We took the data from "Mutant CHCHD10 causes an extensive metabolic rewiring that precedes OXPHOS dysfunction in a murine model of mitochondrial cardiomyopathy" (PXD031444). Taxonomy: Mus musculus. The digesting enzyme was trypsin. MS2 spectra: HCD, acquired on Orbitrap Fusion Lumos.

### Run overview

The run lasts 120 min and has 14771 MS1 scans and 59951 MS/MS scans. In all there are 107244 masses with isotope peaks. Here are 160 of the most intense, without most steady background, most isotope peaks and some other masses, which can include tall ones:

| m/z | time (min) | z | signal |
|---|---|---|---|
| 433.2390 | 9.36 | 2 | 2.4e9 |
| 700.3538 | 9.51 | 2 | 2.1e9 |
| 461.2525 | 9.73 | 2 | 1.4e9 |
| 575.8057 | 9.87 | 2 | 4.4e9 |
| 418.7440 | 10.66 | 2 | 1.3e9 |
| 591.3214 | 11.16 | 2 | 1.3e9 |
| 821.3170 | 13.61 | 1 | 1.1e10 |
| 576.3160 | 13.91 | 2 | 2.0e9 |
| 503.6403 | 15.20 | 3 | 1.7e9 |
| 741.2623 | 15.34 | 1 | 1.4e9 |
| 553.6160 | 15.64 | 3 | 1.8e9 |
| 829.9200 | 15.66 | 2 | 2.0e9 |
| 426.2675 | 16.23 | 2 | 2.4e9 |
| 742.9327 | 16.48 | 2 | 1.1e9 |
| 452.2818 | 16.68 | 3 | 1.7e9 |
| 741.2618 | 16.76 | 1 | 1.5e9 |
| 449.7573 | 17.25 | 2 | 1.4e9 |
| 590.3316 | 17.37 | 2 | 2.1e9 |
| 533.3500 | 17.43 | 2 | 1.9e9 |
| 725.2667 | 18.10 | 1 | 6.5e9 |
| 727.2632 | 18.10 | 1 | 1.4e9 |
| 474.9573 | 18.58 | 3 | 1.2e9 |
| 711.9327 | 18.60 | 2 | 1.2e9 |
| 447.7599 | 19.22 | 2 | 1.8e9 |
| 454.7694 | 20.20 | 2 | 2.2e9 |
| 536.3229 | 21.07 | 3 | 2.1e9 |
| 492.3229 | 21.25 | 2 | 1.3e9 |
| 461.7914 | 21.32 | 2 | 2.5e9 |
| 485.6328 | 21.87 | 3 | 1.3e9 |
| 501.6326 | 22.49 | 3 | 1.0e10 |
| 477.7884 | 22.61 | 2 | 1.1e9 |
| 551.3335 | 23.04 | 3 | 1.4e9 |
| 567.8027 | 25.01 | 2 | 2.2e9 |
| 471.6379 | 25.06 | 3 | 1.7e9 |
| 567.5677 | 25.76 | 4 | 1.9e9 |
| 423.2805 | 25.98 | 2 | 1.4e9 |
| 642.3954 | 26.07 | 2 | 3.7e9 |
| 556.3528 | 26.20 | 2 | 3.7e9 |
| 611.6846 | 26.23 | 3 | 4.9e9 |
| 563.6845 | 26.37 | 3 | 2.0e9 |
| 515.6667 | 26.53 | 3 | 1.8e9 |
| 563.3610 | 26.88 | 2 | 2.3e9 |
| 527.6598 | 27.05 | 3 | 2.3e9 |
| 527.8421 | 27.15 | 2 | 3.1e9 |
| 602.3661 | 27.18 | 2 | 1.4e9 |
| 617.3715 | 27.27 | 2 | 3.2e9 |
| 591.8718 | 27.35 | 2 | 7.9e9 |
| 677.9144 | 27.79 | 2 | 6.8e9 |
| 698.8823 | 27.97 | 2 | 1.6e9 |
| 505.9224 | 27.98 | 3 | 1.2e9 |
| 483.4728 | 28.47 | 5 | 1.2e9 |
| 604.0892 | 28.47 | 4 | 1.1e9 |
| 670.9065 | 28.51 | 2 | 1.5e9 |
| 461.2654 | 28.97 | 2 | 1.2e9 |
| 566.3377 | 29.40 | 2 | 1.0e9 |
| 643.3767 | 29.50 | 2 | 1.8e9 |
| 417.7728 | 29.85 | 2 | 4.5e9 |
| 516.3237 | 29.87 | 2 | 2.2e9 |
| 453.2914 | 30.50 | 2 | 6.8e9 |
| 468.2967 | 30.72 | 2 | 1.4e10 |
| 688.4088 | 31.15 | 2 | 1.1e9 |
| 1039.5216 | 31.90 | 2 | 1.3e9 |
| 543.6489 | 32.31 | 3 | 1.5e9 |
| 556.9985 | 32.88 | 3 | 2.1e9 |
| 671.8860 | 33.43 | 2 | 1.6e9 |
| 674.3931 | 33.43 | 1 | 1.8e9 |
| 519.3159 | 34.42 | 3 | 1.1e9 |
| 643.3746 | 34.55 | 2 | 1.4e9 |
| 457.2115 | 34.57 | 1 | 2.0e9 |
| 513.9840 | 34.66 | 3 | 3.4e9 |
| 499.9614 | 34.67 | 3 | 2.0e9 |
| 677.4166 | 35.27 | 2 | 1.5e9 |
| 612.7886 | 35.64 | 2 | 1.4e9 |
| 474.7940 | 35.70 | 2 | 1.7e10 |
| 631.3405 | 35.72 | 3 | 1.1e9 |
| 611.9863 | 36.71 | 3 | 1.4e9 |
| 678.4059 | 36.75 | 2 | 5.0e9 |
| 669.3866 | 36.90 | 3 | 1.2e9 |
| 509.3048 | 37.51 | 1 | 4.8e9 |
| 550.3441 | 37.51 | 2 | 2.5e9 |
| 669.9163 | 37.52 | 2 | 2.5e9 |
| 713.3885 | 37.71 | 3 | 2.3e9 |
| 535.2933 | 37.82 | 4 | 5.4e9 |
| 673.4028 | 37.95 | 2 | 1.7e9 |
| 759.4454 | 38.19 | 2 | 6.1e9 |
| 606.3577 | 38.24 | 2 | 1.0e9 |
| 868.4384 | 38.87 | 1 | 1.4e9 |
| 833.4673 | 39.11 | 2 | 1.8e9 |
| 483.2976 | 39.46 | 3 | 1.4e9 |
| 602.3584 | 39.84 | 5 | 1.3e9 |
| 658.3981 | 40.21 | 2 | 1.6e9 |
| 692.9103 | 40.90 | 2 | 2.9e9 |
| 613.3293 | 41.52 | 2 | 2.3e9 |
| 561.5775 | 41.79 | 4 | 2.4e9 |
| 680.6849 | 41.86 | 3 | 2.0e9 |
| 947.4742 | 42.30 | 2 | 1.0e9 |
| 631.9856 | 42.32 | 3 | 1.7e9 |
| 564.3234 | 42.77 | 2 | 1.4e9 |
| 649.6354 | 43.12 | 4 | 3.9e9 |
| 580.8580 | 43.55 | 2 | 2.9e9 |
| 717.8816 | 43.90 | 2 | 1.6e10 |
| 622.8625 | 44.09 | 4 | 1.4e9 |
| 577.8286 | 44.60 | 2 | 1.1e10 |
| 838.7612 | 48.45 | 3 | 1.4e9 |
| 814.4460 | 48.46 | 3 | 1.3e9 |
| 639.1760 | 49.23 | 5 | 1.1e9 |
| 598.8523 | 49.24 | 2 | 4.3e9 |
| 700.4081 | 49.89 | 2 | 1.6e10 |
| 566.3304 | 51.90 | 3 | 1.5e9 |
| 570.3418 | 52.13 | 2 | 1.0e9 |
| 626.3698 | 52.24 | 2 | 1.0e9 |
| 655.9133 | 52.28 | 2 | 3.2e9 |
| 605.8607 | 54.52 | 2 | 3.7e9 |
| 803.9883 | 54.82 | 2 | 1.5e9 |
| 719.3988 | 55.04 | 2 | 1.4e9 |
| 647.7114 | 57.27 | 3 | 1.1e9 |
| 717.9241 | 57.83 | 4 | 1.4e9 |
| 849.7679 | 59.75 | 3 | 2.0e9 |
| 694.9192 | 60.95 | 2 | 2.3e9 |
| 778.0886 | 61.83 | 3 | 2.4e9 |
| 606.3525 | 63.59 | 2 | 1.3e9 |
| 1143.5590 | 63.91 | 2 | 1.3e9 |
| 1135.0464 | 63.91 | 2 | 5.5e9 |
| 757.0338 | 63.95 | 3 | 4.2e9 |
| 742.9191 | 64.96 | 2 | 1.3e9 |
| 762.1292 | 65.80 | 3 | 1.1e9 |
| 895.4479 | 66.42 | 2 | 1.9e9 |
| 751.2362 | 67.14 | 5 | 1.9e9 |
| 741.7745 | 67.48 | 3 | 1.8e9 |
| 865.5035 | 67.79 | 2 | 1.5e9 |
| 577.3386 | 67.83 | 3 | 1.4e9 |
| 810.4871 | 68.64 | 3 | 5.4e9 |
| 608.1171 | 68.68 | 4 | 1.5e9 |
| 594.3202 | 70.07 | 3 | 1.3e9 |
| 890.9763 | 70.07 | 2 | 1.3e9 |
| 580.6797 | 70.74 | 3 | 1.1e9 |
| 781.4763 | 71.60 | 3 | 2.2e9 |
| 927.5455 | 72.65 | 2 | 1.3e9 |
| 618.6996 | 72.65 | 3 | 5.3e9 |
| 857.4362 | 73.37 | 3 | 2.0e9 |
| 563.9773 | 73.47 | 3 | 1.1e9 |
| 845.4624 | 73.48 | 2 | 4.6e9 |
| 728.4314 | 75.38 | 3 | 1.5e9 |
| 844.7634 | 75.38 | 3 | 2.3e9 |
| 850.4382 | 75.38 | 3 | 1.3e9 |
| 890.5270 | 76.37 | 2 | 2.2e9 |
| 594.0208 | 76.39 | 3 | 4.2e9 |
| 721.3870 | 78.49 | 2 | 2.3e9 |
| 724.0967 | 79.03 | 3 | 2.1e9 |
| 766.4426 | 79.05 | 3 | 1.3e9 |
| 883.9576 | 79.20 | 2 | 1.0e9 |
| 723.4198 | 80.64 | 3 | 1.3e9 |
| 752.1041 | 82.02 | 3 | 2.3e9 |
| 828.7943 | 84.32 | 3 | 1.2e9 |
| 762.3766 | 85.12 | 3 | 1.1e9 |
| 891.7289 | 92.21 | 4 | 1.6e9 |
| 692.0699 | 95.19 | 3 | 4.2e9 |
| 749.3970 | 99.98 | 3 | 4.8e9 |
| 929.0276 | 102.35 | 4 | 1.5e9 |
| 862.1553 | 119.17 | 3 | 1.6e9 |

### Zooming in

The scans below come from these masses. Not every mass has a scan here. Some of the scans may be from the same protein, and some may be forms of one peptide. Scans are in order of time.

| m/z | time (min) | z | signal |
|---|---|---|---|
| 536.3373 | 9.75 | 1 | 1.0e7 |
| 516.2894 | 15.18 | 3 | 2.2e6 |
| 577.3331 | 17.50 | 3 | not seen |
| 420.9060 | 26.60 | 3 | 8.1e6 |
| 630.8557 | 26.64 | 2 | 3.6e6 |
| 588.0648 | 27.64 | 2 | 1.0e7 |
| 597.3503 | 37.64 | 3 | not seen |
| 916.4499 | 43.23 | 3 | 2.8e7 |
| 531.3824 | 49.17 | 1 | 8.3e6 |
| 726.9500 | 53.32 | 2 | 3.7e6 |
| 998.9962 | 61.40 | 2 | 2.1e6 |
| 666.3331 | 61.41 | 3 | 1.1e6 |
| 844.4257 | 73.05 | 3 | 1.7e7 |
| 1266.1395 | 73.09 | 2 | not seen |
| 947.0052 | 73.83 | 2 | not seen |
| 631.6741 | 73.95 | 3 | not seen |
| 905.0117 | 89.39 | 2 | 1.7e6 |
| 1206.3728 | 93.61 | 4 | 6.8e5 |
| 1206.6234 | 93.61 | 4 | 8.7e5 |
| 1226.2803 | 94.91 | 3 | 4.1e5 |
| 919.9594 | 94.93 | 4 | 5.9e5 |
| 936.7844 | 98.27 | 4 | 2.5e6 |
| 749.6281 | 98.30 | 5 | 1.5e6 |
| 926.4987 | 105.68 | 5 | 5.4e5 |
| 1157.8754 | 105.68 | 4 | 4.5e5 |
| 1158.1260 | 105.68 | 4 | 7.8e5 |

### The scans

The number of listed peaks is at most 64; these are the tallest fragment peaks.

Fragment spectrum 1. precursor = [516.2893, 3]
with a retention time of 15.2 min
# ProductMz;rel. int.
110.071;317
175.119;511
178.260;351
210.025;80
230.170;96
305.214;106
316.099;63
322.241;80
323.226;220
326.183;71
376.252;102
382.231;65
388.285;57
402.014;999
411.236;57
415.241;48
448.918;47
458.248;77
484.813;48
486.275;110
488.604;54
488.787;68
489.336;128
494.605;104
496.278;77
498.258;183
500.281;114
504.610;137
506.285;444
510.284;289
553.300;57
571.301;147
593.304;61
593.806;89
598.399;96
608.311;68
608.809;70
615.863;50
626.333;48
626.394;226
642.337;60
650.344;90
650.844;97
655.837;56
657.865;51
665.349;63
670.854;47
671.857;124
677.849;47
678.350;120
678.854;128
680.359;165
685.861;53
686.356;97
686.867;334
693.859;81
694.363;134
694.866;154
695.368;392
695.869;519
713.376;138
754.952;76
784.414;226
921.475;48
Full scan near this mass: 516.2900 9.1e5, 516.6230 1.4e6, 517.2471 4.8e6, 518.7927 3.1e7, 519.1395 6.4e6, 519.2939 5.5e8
Best candidate: [TMTpro]-ALHHAAAPMPAR
Confidence in the match: 90%
Fragment ions:
immonium H: 110.071
y1: 175.119
intact tag: 305.214
y3-NH3: 326.183
b1: 376.252
b4++: 382.231
b7++: 488.787
b2: 489.336
p-H2O+++: 510.284
y5: 571.301
a3: 598.399
b3: 626.394
y6: 642.337
y7: 713.376
y8: 784.414
y9: 921.475

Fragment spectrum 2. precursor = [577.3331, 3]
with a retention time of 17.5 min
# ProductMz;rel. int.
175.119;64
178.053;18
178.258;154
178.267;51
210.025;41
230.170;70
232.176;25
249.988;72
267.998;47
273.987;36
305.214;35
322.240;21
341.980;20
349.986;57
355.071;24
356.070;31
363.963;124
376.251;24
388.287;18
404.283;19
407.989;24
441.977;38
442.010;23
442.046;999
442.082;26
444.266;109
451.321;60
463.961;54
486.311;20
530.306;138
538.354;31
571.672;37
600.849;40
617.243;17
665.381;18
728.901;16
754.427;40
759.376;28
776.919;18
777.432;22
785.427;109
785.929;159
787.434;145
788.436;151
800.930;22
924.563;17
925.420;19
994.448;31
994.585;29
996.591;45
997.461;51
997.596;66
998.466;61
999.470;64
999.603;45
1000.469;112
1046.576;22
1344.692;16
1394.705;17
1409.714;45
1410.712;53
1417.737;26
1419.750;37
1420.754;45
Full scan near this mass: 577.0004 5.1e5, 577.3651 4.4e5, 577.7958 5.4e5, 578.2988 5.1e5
Best candidate: [TMTpro]-AYK[TMTpro]GGDQQVR
Confidence in the match: 90%
Fragment ions:
y1: 175.119
intact tag: 305.214
b1: 376.251
b3++: 486.311
y4: 530.306
b6++: 600.849
b8++: 728.901
y7: 759.376

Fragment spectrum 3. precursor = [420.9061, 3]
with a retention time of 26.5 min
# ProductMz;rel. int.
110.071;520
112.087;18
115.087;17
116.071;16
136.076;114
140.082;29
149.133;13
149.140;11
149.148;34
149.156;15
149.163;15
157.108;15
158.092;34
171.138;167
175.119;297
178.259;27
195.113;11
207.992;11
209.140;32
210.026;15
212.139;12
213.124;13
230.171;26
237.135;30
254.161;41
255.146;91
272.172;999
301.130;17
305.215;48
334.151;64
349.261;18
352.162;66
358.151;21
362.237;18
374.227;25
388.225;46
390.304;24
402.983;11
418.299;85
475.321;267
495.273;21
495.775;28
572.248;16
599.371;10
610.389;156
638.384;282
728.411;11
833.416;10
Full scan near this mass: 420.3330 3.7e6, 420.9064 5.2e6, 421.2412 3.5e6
Best candidate: [TMTpro]-LGYHVDPR
Confidence in the match: 99%
Fragment ions:
immonium H: 110.071
immonium R-NH3: 112.087
immonium Y: 136.076
y1-H2O: 157.108
y1-NH3: 158.092
y1: 175.119
internal HV-CO: 209.140
internal HV: 237.135
y2-H2O: 254.161
y2-NH3: 255.146
y2: 272.172
internal YH: 301.130
intact tag: 305.215
internal HVD: 352.162
internal GYH: 358.151
b4++: 388.225
a1: 390.304
b1: 418.299
b2: 475.321
b6++: 495.273
a3: 610.389
b3: 638.384

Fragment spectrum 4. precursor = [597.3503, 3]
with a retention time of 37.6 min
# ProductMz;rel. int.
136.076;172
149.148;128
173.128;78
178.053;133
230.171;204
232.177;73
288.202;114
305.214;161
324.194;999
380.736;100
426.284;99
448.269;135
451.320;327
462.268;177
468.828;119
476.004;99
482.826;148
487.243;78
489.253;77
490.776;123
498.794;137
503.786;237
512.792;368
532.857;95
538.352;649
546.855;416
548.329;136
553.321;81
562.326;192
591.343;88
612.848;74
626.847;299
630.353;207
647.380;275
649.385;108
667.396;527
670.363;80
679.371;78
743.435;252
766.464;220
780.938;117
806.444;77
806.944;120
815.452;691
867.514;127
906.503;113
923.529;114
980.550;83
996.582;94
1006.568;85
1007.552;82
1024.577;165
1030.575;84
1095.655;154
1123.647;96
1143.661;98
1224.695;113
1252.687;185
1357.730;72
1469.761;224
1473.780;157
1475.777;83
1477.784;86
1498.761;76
Best candidate: [TMTpro]-RADLYTVESK[TMTpro]
Confidence in the match: 99%
Fragment ions:
immonium Y: 136.076
intact tag: 305.214
b3++: 324.194
b4++: 380.736
y1: 451.320
b5++: 462.268
b6-H2O++: 503.786
b6++: 512.792
y2: 538.352
b7-H2O++: 553.321
b7++: 562.326
p-H2O+++: 591.343
b8++: 626.847
b3-NH3: 630.353
b3: 647.380
y3-H2O: 649.385
y3: 667.396
b9++: 670.363
b4-NH3: 743.435
y4: 766.464
y5: 867.514
b5-NH3: 906.503
b5: 923.529
a6: 996.582
b6-H2O: 1006.568
b6-NH3: 1007.552
b6: 1024.577
y6: 1030.575
a7: 1095.655
b7: 1123.647
y7: 1143.661
a8: 1224.695
b8: 1252.687

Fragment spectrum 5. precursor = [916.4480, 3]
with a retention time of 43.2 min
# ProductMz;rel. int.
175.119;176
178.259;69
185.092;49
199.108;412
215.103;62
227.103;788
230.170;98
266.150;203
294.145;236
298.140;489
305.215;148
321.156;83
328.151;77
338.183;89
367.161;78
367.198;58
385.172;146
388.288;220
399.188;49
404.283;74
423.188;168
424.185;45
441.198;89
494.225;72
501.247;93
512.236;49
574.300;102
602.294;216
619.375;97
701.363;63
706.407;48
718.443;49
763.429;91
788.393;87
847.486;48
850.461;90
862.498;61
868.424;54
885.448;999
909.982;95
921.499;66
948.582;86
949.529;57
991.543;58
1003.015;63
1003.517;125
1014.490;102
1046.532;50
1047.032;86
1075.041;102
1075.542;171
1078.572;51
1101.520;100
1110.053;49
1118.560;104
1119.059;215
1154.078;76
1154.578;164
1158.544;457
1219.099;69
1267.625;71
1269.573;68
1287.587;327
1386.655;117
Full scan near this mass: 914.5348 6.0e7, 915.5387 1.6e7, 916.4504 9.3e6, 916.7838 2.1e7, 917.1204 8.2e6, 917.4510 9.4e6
Best candidate: [Acetyl]-ATPEASGSGEK[TMTpro]VEGSEPSVTYYR
Confidence in the match: 99%
Fragment ions:
y1: 175.119
internal PS: 185.092
internal TP: 199.108
b2: 215.103
internal PE: 227.103
b3-H2O: 294.145
internal PEA: 298.140
intact tag: 305.215
y2-NH3: 321.156
internal TPE: 328.151
y2: 338.183
internal PEAS: 385.172
internal TPEA: 399.188
b4-H2O: 423.188
b4: 441.198
b5-H2O: 494.225
y3: 501.247
b5: 512.236
y4: 602.294
internal GEK[TMTpro]: 619.375
y5: 701.363
internal SGEK[TMTpro]: 706.407
internal GEK[TMTpro]V: 718.443
y6: 788.393
y7-NH3: 868.424
y7: 885.448
y13++: 909.982
y15++: 1003.015
y15++ iso1: 1003.517
y8: 1014.490
y16++: 1046.532
y16++ iso1: 1047.032
y17++: 1075.041
y17++ iso1: 1075.542
y9: 1101.520
y18-NH3++: 1110.053
y18++: 1118.560
y18++ iso1: 1119.059
y19++: 1154.078
y19++ iso1: 1154.578
y10: 1158.544
y11-H2O: 1269.573
y11: 1287.587
y12: 1386.655

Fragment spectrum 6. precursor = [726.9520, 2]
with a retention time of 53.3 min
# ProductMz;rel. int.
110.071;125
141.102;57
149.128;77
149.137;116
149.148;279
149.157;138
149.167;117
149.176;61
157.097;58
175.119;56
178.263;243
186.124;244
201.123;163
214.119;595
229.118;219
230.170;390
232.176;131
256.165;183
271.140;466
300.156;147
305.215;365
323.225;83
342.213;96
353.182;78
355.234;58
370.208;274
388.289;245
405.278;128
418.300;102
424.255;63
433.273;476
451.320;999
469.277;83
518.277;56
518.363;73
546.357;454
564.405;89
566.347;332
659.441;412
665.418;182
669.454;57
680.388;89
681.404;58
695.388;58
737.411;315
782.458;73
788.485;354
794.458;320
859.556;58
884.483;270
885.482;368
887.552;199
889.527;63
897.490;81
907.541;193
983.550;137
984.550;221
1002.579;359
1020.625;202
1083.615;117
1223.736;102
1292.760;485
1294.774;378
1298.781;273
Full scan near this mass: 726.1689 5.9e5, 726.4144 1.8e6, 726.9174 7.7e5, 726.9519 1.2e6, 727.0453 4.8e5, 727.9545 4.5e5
Best candidate: [TMTpro]-QLIEVDK[TMTpro]
Confidence in the match: 99%
Fragment ions:
intact tag: 305.215
a1: 405.278
b1: 433.273
y1: 451.320
a2: 518.363
b2: 546.357
y2: 566.347
b3: 659.441
y3: 665.418
b4: 788.485
y4: 794.458
a5: 859.556
b5: 887.552
y5-H2O: 889.527
y5: 907.541
b6: 1002.579
y6: 1020.625

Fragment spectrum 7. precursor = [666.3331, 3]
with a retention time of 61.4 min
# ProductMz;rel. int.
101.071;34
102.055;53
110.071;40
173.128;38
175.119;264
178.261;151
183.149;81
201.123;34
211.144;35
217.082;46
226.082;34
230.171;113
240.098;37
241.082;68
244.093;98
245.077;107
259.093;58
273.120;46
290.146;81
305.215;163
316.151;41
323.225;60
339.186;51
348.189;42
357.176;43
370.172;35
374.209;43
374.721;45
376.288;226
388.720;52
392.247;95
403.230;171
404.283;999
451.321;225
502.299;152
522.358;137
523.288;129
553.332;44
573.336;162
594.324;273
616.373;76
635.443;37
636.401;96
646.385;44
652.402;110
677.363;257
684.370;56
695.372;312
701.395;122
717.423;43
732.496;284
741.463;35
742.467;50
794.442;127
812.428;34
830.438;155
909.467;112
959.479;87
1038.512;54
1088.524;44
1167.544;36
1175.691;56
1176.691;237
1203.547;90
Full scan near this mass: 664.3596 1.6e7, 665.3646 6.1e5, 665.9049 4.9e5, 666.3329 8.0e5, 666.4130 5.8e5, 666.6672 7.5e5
Best candidate: [TMTpro]-SMATVDEEEQAVLDR
Confidence in the match: 99%
Fragment ions:
immonium Q: 101.071
immonium E: 102.055
y1: 175.119
y2-NH3: 273.120
y2: 290.146
intact tag: 305.215
internal TVD: 316.151
b1: 392.247
y3: 403.230
y4: 502.299
b2: 523.288
y5: 573.336
b3: 594.324
b4-H2O: 677.363
y6-NH3: 684.370
b4: 695.372
y6: 701.395
b5: 794.442
y7-H2O: 812.428
y7: 830.438
b6: 909.467
y8: 959.479
b7: 1038.512
y9: 1088.524
b8: 1167.544
y10: 1203.547

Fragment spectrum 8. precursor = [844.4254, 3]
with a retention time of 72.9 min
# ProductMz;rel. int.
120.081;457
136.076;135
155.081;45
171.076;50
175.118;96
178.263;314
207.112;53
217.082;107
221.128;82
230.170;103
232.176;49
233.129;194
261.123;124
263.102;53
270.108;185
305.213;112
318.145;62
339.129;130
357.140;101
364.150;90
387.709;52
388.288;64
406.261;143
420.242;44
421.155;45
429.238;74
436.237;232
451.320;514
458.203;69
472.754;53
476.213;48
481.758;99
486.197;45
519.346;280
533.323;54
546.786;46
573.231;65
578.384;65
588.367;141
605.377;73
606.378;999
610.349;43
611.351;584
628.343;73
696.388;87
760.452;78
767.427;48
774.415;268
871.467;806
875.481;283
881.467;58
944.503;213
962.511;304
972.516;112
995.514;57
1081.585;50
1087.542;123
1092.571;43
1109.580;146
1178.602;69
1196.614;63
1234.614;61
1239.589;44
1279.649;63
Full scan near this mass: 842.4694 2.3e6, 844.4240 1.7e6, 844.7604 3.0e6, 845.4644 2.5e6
Best candidate: [TMTpro]-TLSPGDSFSTFDTPYC[Carbamidomethyl]K[TMTpro]
Confidence in the match: 99%
Fragment ions:
immonium F: 120.081
immonium Y: 136.076
internal PG: 155.081
internal DT: 217.082
internal PY-CO: 233.129
internal PY: 261.123
internal FD: 263.102
internal PGD: 270.108
intact tag: 305.213
internal SPGD: 357.140
internal TFD: 364.150
y3++: 387.709
b1: 406.261
internal PYC[Carbamidomethyl]: 421.155
y4++: 436.237
y1: 451.320
b2: 519.346
a3: 578.384
b3-H2O: 588.367
b3: 606.378
y2: 611.351
b5: 760.452
y3: 774.415
y4: 871.467
b6: 875.481
b7-H2O: 944.503
b7: 962.511
y5: 972.516
a8: 1081.585
y6: 1087.542
b8: 1109.580
b9-H2O: 1178.602
b9: 1196.614
y7: 1234.614
b10-H2O: 1279.649

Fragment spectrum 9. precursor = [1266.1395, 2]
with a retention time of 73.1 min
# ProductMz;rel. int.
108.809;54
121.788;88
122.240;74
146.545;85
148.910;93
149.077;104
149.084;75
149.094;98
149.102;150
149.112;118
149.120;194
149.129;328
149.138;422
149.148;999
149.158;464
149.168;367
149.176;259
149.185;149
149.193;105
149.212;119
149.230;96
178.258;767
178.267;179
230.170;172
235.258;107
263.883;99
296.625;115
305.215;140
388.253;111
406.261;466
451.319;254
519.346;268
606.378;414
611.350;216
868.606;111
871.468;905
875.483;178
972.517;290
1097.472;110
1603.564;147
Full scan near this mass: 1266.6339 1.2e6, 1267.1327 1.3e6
The same neutral mass as scan 8, in a different charge state and at about the same time. The peaks in common include that scan's b1, b2, b3, b6, y1, y2, y4 and y5.
Best candidate: [TMTpro]-TLSPGDSFSTFDTPYC[Carbamidomethyl]K[TMTpro]
Confidence in the match: 99%
Fragment ions:
intact tag: 305.215
b1: 406.261
y1: 451.319
b2: 519.346
b3: 606.378
y2: 611.350
y4: 871.468
b6: 875.483
y5: 972.517

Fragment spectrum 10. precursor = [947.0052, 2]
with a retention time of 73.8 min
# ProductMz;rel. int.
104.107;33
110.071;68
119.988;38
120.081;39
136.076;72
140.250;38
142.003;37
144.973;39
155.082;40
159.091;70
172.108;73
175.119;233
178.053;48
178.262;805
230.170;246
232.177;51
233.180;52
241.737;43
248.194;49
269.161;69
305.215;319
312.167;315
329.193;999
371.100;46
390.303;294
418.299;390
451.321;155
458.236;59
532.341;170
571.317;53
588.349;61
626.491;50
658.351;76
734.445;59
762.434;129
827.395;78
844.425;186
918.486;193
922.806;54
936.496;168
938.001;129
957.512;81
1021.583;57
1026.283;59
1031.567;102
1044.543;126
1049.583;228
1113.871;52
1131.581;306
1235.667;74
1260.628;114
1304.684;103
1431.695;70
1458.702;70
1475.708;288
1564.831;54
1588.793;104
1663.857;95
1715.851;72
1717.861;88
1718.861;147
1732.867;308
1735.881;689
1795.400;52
Best candidate: [TMTpro]-INTESSLWSLEPGR
Confidence in the match: 99%
Fragment ions:
internal PG: 155.082
immonium W: 159.091
y1: 175.119
intact tag: 305.215
y3-NH3: 312.167
y3: 329.193
a1: 390.303
b1: 418.299
y4: 458.236
b2: 532.341
y5: 571.317
y6: 658.351
b4: 762.434
y7-NH3: 827.395
y7: 844.425
b6-H2O: 918.486
b6: 936.496
p-H2O++: 938.001
y8: 957.512
a7: 1021.583
b7-H2O: 1031.567
y9: 1044.543
b7: 1049.583
y10: 1131.581
b8: 1235.667
y11: 1260.628
b9-H2O: 1304.684
y13-NH3: 1458.702
y13: 1475.708
b11: 1564.831
b13: 1718.861

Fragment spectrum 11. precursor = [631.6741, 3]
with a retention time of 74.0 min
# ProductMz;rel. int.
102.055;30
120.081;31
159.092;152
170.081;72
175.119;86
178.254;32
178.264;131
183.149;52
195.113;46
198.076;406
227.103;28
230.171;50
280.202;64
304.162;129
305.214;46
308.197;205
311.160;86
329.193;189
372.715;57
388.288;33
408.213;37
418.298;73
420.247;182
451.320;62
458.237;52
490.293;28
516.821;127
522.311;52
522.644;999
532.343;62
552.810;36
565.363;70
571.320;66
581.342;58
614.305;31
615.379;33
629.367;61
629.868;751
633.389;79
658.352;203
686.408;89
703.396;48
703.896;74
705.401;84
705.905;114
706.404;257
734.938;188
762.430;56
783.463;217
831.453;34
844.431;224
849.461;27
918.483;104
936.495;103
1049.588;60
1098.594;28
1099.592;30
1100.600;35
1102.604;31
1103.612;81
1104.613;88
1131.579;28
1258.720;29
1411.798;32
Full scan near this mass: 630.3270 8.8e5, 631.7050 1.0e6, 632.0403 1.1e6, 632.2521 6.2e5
Same neutral mass as scan 10, in a different charge state and at about the same time. Shared peaks include that scan's b7, y1, y3, y4, y5, y6, y7 and y10.
Best candidate: [TMTpro]-INTESSLWSLEPGR
Confidence in the match: 99%
Fragment ions:
immonium E: 102.055
immonium W: 159.092
y1: 175.119
intact tag: 305.214
y3: 329.193
b1: 418.298
y4: 458.237
b2: 532.343
y5: 571.320
b3-H2O: 615.379
b3: 633.389
y6: 658.352
b4: 762.430
b5-H2O: 831.453
y7: 844.431
b5: 849.461
b6-H2O: 918.483
b6: 936.495
b7: 1049.588
y10: 1131.579

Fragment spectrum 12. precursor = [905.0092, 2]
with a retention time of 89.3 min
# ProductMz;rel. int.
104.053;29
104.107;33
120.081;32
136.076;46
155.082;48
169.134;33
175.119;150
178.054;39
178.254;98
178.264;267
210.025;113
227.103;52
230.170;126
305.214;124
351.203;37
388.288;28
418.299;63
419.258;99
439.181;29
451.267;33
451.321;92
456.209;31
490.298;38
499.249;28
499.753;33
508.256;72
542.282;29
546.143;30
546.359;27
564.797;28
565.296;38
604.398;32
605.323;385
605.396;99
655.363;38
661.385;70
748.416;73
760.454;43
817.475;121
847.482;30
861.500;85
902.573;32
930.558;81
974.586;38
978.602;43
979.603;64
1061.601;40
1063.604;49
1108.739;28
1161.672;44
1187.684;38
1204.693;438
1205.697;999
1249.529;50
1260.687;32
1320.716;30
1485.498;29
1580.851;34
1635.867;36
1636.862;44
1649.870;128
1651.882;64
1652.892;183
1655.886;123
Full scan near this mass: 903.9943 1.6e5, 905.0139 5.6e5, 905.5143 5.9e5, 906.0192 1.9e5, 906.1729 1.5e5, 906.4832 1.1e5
Best candidate: [TMTpro]-NADPETTLLVYLR
Confidence in the match: 65%
Fragment ions:
immonium Y: 136.076
y1: 175.119
intact tag: 305.214
b1: 419.258
y3: 451.267
b2: 490.298
internal PETTL: 542.282
b3: 605.323
internal PETTLL: 655.363
y8: 978.602
y10: 1204.693
Probable second peptide in the scan: [TMTpro]-IQDVGLMPMGGMVPGPVSAAAPASEAAEEEDVPK[TMTpro]QK[TMTpro]/5 at m/z 904.68, with y1 451.321, b2 546.359, b3 661.385, b4 760.454, b5 817.475, b6 930.558, b7 1061.601, y4 1108.739

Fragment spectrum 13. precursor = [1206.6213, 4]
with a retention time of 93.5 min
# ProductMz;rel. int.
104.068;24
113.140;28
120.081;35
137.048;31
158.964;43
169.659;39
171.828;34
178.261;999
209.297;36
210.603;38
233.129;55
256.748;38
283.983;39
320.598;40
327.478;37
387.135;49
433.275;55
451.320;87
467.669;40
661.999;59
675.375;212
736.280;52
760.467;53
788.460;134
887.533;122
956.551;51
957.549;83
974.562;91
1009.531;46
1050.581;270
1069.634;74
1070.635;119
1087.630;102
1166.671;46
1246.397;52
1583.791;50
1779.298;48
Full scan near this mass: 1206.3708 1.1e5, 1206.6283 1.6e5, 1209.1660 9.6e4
Best candidate: [TMTpro]-QGANIVSLPEC[Carbamidomethyl]FNSPYGTTYFPDYAEK[TMTpro]IPGESTQK[TMTpro] as its M+2 isotope
Confidence in the match: 55%
Competing matches: [TMTpro]-QGANIVSLPEC[Carbamidomethyl]FN[Deamidated]SPYGTTYFPDYAEK[TMTpro]IPGESTQK[TMTpro] as its M+1 isotope [5%]
The extra dalton could be deamidation or an isotope peak.
Fragment ions, taking the likeliest candidate:
immonium F: 120.081
internal PEC[Carbamidomethyl]: 387.135
b1: 433.275
y1: 451.320
b4: 675.375
a5: 760.467
b5: 788.460
b6: 887.533
b7-H2O: 956.551
b7-H2O iso1: 957.549
b7: 974.562
y7: 1050.581
b8-H2O: 1069.634
b8-H2O iso1: 1070.635
b8: 1087.630
b9-H2O: 1166.671

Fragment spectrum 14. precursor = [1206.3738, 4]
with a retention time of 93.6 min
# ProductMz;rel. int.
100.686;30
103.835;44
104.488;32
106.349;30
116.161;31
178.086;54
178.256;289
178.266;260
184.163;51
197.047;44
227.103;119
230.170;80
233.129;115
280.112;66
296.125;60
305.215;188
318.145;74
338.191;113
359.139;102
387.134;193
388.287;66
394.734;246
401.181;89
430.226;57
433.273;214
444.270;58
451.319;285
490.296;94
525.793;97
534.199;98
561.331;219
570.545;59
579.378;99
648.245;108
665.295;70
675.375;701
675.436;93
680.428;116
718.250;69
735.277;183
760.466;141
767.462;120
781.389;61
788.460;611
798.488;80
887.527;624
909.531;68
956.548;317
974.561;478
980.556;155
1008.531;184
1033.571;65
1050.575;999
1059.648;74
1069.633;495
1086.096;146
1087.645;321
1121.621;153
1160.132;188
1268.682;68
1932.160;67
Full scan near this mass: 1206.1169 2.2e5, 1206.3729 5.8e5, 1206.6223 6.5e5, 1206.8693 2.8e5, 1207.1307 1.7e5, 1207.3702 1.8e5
Best candidate: [TMTpro]-QGANIVSLPEC[Carbamidomethyl]FNSPYGTTYFPDYAEK[TMTpro]IPGESTQK[TMTpro] as its M+1 isotope
Confidence in the match: 85%
Fragment ions:
internal PE: 227.103
intact tag: 305.215
internal PYG: 318.145
internal PEC[Carbamidomethyl]: 387.134
b1: 433.273
y1: 451.319
b2: 490.296
y7++: 525.793
internal PEC[Carbamidomethyl]F: 534.199
b3: 561.331
y2: 579.378
internal PEC[Carbamidomethyl]FN: 648.245
b4: 675.375
internal EK[TMTpro]I: 675.436
y3: 680.428
internal PEC[Carbamidomethyl]FNS: 735.277
a5: 760.466
y4: 767.462
b5: 788.460
y9++: 798.488
b6: 887.527
b7-H2O: 956.548
b7: 974.561
internal PDYAEK[TMTpro]: 1008.531
y7: 1050.575
a8: 1059.648
b8-H2O: 1069.633
y14++: 1086.096
b8: 1087.645

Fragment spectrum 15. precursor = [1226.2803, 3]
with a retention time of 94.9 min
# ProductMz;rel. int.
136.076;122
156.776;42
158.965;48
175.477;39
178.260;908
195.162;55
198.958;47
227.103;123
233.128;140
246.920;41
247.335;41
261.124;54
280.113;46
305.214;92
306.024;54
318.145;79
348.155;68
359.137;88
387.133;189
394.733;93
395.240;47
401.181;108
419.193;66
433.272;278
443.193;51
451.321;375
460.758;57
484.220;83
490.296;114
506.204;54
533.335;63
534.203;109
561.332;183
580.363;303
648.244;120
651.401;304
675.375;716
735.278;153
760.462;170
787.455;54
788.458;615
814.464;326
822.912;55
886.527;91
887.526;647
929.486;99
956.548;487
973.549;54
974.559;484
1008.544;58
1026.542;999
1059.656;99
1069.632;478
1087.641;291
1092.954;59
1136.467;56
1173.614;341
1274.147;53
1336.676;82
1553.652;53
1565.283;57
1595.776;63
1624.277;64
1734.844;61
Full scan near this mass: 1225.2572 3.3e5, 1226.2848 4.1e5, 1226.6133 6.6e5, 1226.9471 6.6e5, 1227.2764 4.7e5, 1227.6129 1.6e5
Best candidate: [TMTpro]-QGANIVSLPEC[Carbamidomethyl]FNSPYGTTYFPDYAEK[TMTpro]
Confidence in the match: 99%
Fragment ions:
immonium Y: 136.076
internal PE: 227.103
internal PY-CO: 233.128
internal PY: 261.124
intact tag: 305.214
internal PYG: 318.145
internal SPY: 348.155
internal PEC[Carbamidomethyl]: 387.133
internal PYGT: 419.193
b1: 433.272
y1: 451.321
b2: 490.296
a3: 533.335
internal PEC[Carbamidomethyl]F: 534.203
b3: 561.332
y2: 580.363
internal PEC[Carbamidomethyl]FN: 648.244
y3: 651.401
b4: 675.375
internal PEC[Carbamidomethyl]FNS: 735.278
a5: 760.462
b5: 788.458
y4: 814.464
b6: 887.526
y5: 929.486
b7-H2O: 956.548
b7: 974.559
y6: 1026.542
b8-H2O: 1069.632
b8: 1087.641
y7: 1173.614
y8: 1336.676
y11: 1595.776

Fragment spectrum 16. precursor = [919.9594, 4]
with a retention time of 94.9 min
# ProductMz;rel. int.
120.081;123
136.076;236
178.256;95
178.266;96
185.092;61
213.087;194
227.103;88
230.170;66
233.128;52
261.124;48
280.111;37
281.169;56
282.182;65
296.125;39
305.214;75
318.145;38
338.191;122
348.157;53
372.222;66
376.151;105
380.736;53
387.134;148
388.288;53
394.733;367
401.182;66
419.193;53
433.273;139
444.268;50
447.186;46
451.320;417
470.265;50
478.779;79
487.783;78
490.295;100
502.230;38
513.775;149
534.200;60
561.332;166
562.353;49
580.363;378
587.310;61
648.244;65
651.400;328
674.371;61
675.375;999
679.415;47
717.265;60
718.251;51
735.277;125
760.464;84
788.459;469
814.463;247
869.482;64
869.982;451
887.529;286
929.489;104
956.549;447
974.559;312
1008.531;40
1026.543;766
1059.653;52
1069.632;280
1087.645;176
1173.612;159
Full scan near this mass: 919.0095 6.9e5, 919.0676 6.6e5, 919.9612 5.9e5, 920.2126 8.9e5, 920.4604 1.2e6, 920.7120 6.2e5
The same neutral mass as scan 15, in a different charge state and at about the same time. Recurring here: scan 15's b8, y1, y2, y3, y4, y5, y6 and y7.
Best candidate: [TMTpro]-QGANIVSLPEC[Carbamidomethyl]FNSPYGTTYFPDYAEK[TMTpro]
Confidence in the match: 99%
Fragment ions:
immonium F: 120.081
immonium Y: 136.076
internal SP: 185.092
internal PD: 213.087
internal PE: 227.103
internal PY-CO: 233.128
internal PY: 261.124
intact tag: 305.214
internal PYG: 318.145
internal SPY: 348.157
internal PDY: 376.151
internal PEC[Carbamidomethyl]: 387.134
internal PYGT: 419.193
b1: 433.273
internal PDYA: 447.186
y1: 451.320
b2: 490.295
y6++: 513.775
internal PEC[Carbamidomethyl]F: 534.200
b3: 561.332
y2-H2O: 562.353
y2: 580.363
y7++: 587.310
internal PEC[Carbamidomethyl]FN: 648.244
y3: 651.400
b4: 675.375
internal PEC[Carbamidomethyl]FNS: 735.277
a5: 760.464
b5: 788.459
y4: 814.463
b6: 887.529
y5: 929.489
b7-H2O: 956.549
b7: 974.559
y6-H2O: 1008.531
y6: 1026.543
a8: 1059.653
b8-H2O: 1069.632
b8: 1087.645
y7: 1173.612

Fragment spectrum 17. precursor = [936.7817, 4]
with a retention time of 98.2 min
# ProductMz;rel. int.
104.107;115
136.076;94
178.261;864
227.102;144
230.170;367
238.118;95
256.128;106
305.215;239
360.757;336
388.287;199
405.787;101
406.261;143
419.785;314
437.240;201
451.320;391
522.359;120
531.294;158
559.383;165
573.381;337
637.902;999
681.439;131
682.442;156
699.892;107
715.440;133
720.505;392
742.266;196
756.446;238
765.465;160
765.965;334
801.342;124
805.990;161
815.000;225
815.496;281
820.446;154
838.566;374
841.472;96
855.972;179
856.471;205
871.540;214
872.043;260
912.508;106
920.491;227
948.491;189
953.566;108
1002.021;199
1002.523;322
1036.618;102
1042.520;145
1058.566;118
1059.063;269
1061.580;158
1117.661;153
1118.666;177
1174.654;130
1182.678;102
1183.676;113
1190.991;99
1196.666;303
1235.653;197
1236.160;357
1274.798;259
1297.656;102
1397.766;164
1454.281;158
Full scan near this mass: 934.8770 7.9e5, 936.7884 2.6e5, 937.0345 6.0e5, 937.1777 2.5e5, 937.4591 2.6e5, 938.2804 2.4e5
Best candidate: [TMTpro]-TK[TMTpro]PPLEPGTVLYEAELSQFAEDIRK[TMTpro]
Confidence in the match: 99%
Fragment ions:
immonium Y: 136.076
internal EP: 227.102
internal PGT-H2O: 238.118
internal PGT: 256.128
intact tag: 305.215
y3++: 360.757
b1: 406.261
b2++: 419.785
internal PPLE: 437.240
y1: 451.320
b5++: 573.381
b6++: 637.902
y3: 720.505
b9++: 765.465
b10-H2O++: 805.990
b10++: 815.000
b10++ iso1: 815.496
y11++: 820.446
b2: 838.566
y12++: 855.972
y12++ iso1: 856.471
b11++: 871.540
b11++ iso1: 872.043
y13++: 920.491
y14++: 1002.021
y14++ iso1: 1002.523
y15++: 1058.566
y15++ iso1: 1059.063
y7: 1182.678
y7 iso1: 1183.676
y19++: 1235.653
y19++ iso1: 1236.160
b6: 1274.798
y9: 1397.766

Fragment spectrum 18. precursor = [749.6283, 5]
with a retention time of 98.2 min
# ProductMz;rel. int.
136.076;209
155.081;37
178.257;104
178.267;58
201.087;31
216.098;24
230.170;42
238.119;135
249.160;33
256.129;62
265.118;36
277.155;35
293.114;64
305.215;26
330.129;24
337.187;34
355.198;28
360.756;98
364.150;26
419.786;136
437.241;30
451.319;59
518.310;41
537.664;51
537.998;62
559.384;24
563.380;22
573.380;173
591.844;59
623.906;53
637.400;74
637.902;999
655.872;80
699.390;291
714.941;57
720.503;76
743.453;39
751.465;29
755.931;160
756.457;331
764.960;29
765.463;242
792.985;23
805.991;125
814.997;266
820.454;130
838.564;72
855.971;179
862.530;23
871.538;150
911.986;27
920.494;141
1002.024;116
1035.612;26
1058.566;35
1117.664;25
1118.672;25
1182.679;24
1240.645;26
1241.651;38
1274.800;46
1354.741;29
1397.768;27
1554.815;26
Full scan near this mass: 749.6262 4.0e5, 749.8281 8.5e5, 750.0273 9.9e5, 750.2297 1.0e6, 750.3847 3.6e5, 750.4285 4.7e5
The same neutral mass as scan 17, in a different charge state and at about the same time. The peaks in common include scan 17's y3++, y7, y9, y11++, y12++, y13++, y14++ and y15++.
Best candidate: [TMTpro]-TK[TMTpro]PPLEPGTVLYEAELSQFAEDIRK[TMTpro]
Confidence in the match: 99%
Fragment ions:
immonium Y: 136.076
internal PG: 155.081
internal EA: 201.087
internal SQ: 216.098
internal PGT-H2O: 238.119
internal LY-CO: 249.160
internal PGT: 256.129
internal YE-CO: 265.118
internal LY: 277.155
internal YE: 293.114
intact tag: 305.215
internal EAE: 330.129
internal PGTV: 355.198
y3++: 360.756
internal YEA: 364.150
b2++: 419.786
internal PPLE: 437.241
y1: 451.319
y6++: 518.310
b5++: 573.380
y7++: 591.844
b6++: 637.902
y8++: 655.872
y9++: 699.390
b8++: 714.941
y3: 720.503
y10++: 755.931
b9-H2O++: 756.457
b9++: 765.463
b10-H2O++: 805.991
b10++: 814.997
y11++: 820.454
b2: 838.564
y12++: 855.971
b11-H2O++: 862.530
b11++: 871.538
y13-NH3++: 911.986
y13++: 920.494
y14++: 1002.024
y6: 1035.612
y15++: 1058.566
y7: 1182.679
b6: 1274.800
y9: 1397.768

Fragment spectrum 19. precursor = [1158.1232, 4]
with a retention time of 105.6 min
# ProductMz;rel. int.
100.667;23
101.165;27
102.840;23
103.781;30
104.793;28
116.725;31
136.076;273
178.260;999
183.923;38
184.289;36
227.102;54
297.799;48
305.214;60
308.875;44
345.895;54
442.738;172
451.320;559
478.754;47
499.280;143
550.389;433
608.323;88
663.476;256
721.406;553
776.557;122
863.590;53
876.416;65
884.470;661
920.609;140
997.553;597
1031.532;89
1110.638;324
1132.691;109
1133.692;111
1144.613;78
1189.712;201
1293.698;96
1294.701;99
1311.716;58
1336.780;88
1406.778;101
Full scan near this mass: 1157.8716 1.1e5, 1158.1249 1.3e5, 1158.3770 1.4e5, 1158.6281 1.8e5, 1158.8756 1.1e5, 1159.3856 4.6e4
Best candidate: [TMTpro]-ESSIYLIGGSIPEEDAGK[TMTpro]LYNTC[Carbamidomethyl]SVFGPDGSLLVK[TMTpro] as its M+1 isotope
Confidence in the match: 75%
Competing matches: [TMTpro]-ESSIYLIGGSIPEEDAGK[TMTpro]LYN[Deamidated]TC[Carbamidomethyl]SVFGPDGSLLVK[TMTpro] [10%]
The extra dalton could be deamidation or an isotope peak.
Fragment ions, taking the likeliest candidate:
immonium Y: 136.076
internal PE: 227.102
intact tag: 305.214
y1: 451.320
y2: 550.389
b3: 608.323
y3: 663.476
b4: 721.406
y4: 776.557
y5: 863.590
b5: 884.470
y6: 920.609
b6: 997.553
b7: 1110.638
y8: 1132.691
y8 iso1: 1133.692
y9: 1189.712
b10-H2O: 1293.698
b10-H2O iso1: 1294.701
b10: 1311.716
y10: 1336.780
b11-H2O: 1406.778

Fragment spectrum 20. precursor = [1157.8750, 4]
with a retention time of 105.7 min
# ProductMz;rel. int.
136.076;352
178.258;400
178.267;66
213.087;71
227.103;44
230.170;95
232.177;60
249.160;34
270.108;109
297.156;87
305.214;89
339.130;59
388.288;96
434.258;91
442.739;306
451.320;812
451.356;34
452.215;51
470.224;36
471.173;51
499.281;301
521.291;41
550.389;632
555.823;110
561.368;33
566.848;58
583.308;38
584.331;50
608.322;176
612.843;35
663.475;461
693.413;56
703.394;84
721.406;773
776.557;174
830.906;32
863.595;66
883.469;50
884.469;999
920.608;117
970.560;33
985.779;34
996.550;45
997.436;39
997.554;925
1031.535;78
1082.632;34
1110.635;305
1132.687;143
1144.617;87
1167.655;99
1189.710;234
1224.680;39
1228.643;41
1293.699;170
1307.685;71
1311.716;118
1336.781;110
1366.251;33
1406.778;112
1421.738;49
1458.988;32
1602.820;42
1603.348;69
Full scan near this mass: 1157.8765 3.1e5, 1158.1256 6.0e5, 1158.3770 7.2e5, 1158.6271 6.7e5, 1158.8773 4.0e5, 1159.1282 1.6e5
Best candidate: [TMTpro]-ESSIYLIGGSIPEEDAGK[TMTpro]LYNTC[Carbamidomethyl]SVFGPDGSLLVK[TMTpro]
Confidence in the match: 99%
Fragment ions:
immonium Y: 136.076
internal PD: 213.087
internal PE: 227.103
internal GPD: 270.108
intact tag: 305.214
b1: 434.258
y1: 451.320
internal PDGSL: 470.224
internal PEED: 471.173
b2: 521.291
y2: 550.389
internal AGK[TMTpro]: 561.368
y8++: 566.848
internal PDGSLL: 583.308
b3: 608.322
y3: 663.475
a4: 693.413
b4-H2O: 703.394
b4: 721.406
y4: 776.557
y5: 863.595
y14-H2O++: 883.469
b5: 884.469
y6: 920.608
b6: 997.554
b7: 1110.635
y8: 1132.687
b8: 1167.655
y9: 1189.710
b9: 1224.680
b10-H2O: 1293.699
b10: 1311.716
y10: 1336.781
b20++: 1366.251
b11-H2O: 1406.778

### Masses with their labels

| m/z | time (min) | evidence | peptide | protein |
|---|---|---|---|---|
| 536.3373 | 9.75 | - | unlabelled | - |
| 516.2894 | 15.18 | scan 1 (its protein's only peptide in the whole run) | [TMTpro]-ALHHAAAPMPAR | Tp53inp2 (rests on one peptide) |
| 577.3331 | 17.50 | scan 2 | [TMTpro]-AYK[TMTpro]GGDQQVR | Bcat2 |
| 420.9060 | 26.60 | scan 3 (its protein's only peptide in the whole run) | [TMTpro]-LGYHVDPR | Gadd45gip1 (rests on one peptide) |
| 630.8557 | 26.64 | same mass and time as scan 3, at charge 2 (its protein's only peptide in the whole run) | [TMTpro]-LGYHVDPR | Gadd45gip1 (rests on one peptide) |
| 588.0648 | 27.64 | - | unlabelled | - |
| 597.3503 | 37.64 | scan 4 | [TMTpro]-RADLYTVESK[TMTpro] | Nit2 |
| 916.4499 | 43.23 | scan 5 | [Acetyl]-ATPEASGSGEK[TMTpro]VEGSEPSVTYYR | Cyb5b |
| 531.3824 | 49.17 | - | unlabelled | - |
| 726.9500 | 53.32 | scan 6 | [TMTpro]-QLIEVDK[TMTpro] | Bcat2 |
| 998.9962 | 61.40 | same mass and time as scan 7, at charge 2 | [TMTpro]-SMATVDEEEQAVLDR | Nudcd3 |
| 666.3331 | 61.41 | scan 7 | [TMTpro]-SMATVDEEEQAVLDR | Nudcd3 |
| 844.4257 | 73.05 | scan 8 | [TMTpro]-TLSPGDSFSTFDTPYC[Carbamidomethyl]K[TMTpro] | Nit2 |
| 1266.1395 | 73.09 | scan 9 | [TMTpro]-TLSPGDSFSTFDTPYC[Carbamidomethyl]K[TMTpro] | Nit2 |
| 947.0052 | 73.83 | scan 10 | [TMTpro]-INTESSLWSLEPGR | Nudcd3 |
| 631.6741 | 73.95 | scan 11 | [TMTpro]-INTESSLWSLEPGR | Nudcd3 |
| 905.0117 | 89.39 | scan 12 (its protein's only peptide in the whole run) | [TMTpro]-NADPETTLLVYLR (uncertain) | Xdh, if the peptide is right (rests on one peptide) |
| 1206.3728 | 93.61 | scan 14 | [TMTpro]-QGANIVSLPEC[Carbamidomethyl]FNSPYGTTYFPDYAEK[TMTpro]IPGESTQK[TMTpro] as its M+1 isotope | Nit2 |
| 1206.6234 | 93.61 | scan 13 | [TMTpro]-QGANIVSLPEC[Carbamidomethyl]FNSPYGTTYFPDYAEK[TMTpro]IPGESTQK[TMTpro] as its M+2 isotope (uncertain) | Nit2, if the peptide is right |
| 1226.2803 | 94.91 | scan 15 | [TMTpro]-QGANIVSLPEC[Carbamidomethyl]FNSPYGTTYFPDYAEK[TMTpro] | Nit2 |
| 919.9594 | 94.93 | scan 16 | [TMTpro]-QGANIVSLPEC[Carbamidomethyl]FNSPYGTTYFPDYAEK[TMTpro] | Nit2 |
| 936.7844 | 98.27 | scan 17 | [TMTpro]-TK[TMTpro]PPLEPGTVLYEAELSQFAEDIRK[TMTpro] | Niban1 |
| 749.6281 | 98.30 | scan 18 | [TMTpro]-TK[TMTpro]PPLEPGTVLYEAELSQFAEDIRK[TMTpro] | Niban1 |
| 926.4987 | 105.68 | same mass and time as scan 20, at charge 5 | [TMTpro]-ESSIYLIGGSIPEEDAGK[TMTpro]LYNTC[Carbamidomethyl]SVFGPDGSLLVK[TMTpro] | Nit2 |
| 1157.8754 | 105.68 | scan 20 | [TMTpro]-ESSIYLIGGSIPEEDAGK[TMTpro]LYNTC[Carbamidomethyl]SVFGPDGSLLVK[TMTpro] | Nit2 |
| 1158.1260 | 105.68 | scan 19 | [TMTpro]-ESSIYLIGGSIPEEDAGK[TMTpro]LYNTC[Carbamidomethyl]SVFGPDGSLLVK[TMTpro] as its M+1 isotope (uncertain) | Nit2 |

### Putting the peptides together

- Scans 2 and 6: 2 peptides of Branched-chain-amino-acid aminotransferase, mitochondrial (Bcat2, O35855). These scans cover residues 108-117 and 151-157 of its 393 residues.
- Scans 4, 8, 9, 14, 15, 16, 19 and 20: 5 peptides of Omega-amidase NIT2 (Nit2, Q9JHW2). These scans cover residues 34-68, 75-109, 131-147 and 265-274 of its 276 residues. Scan 13 may belong here too.
- Scans 7, 10 and 11: 2 peptides of NudC domain-containing protein 3 (Nudcd3, Q8R1N4). These scans cover residues 248-261 and 295-309 of its 363 residues.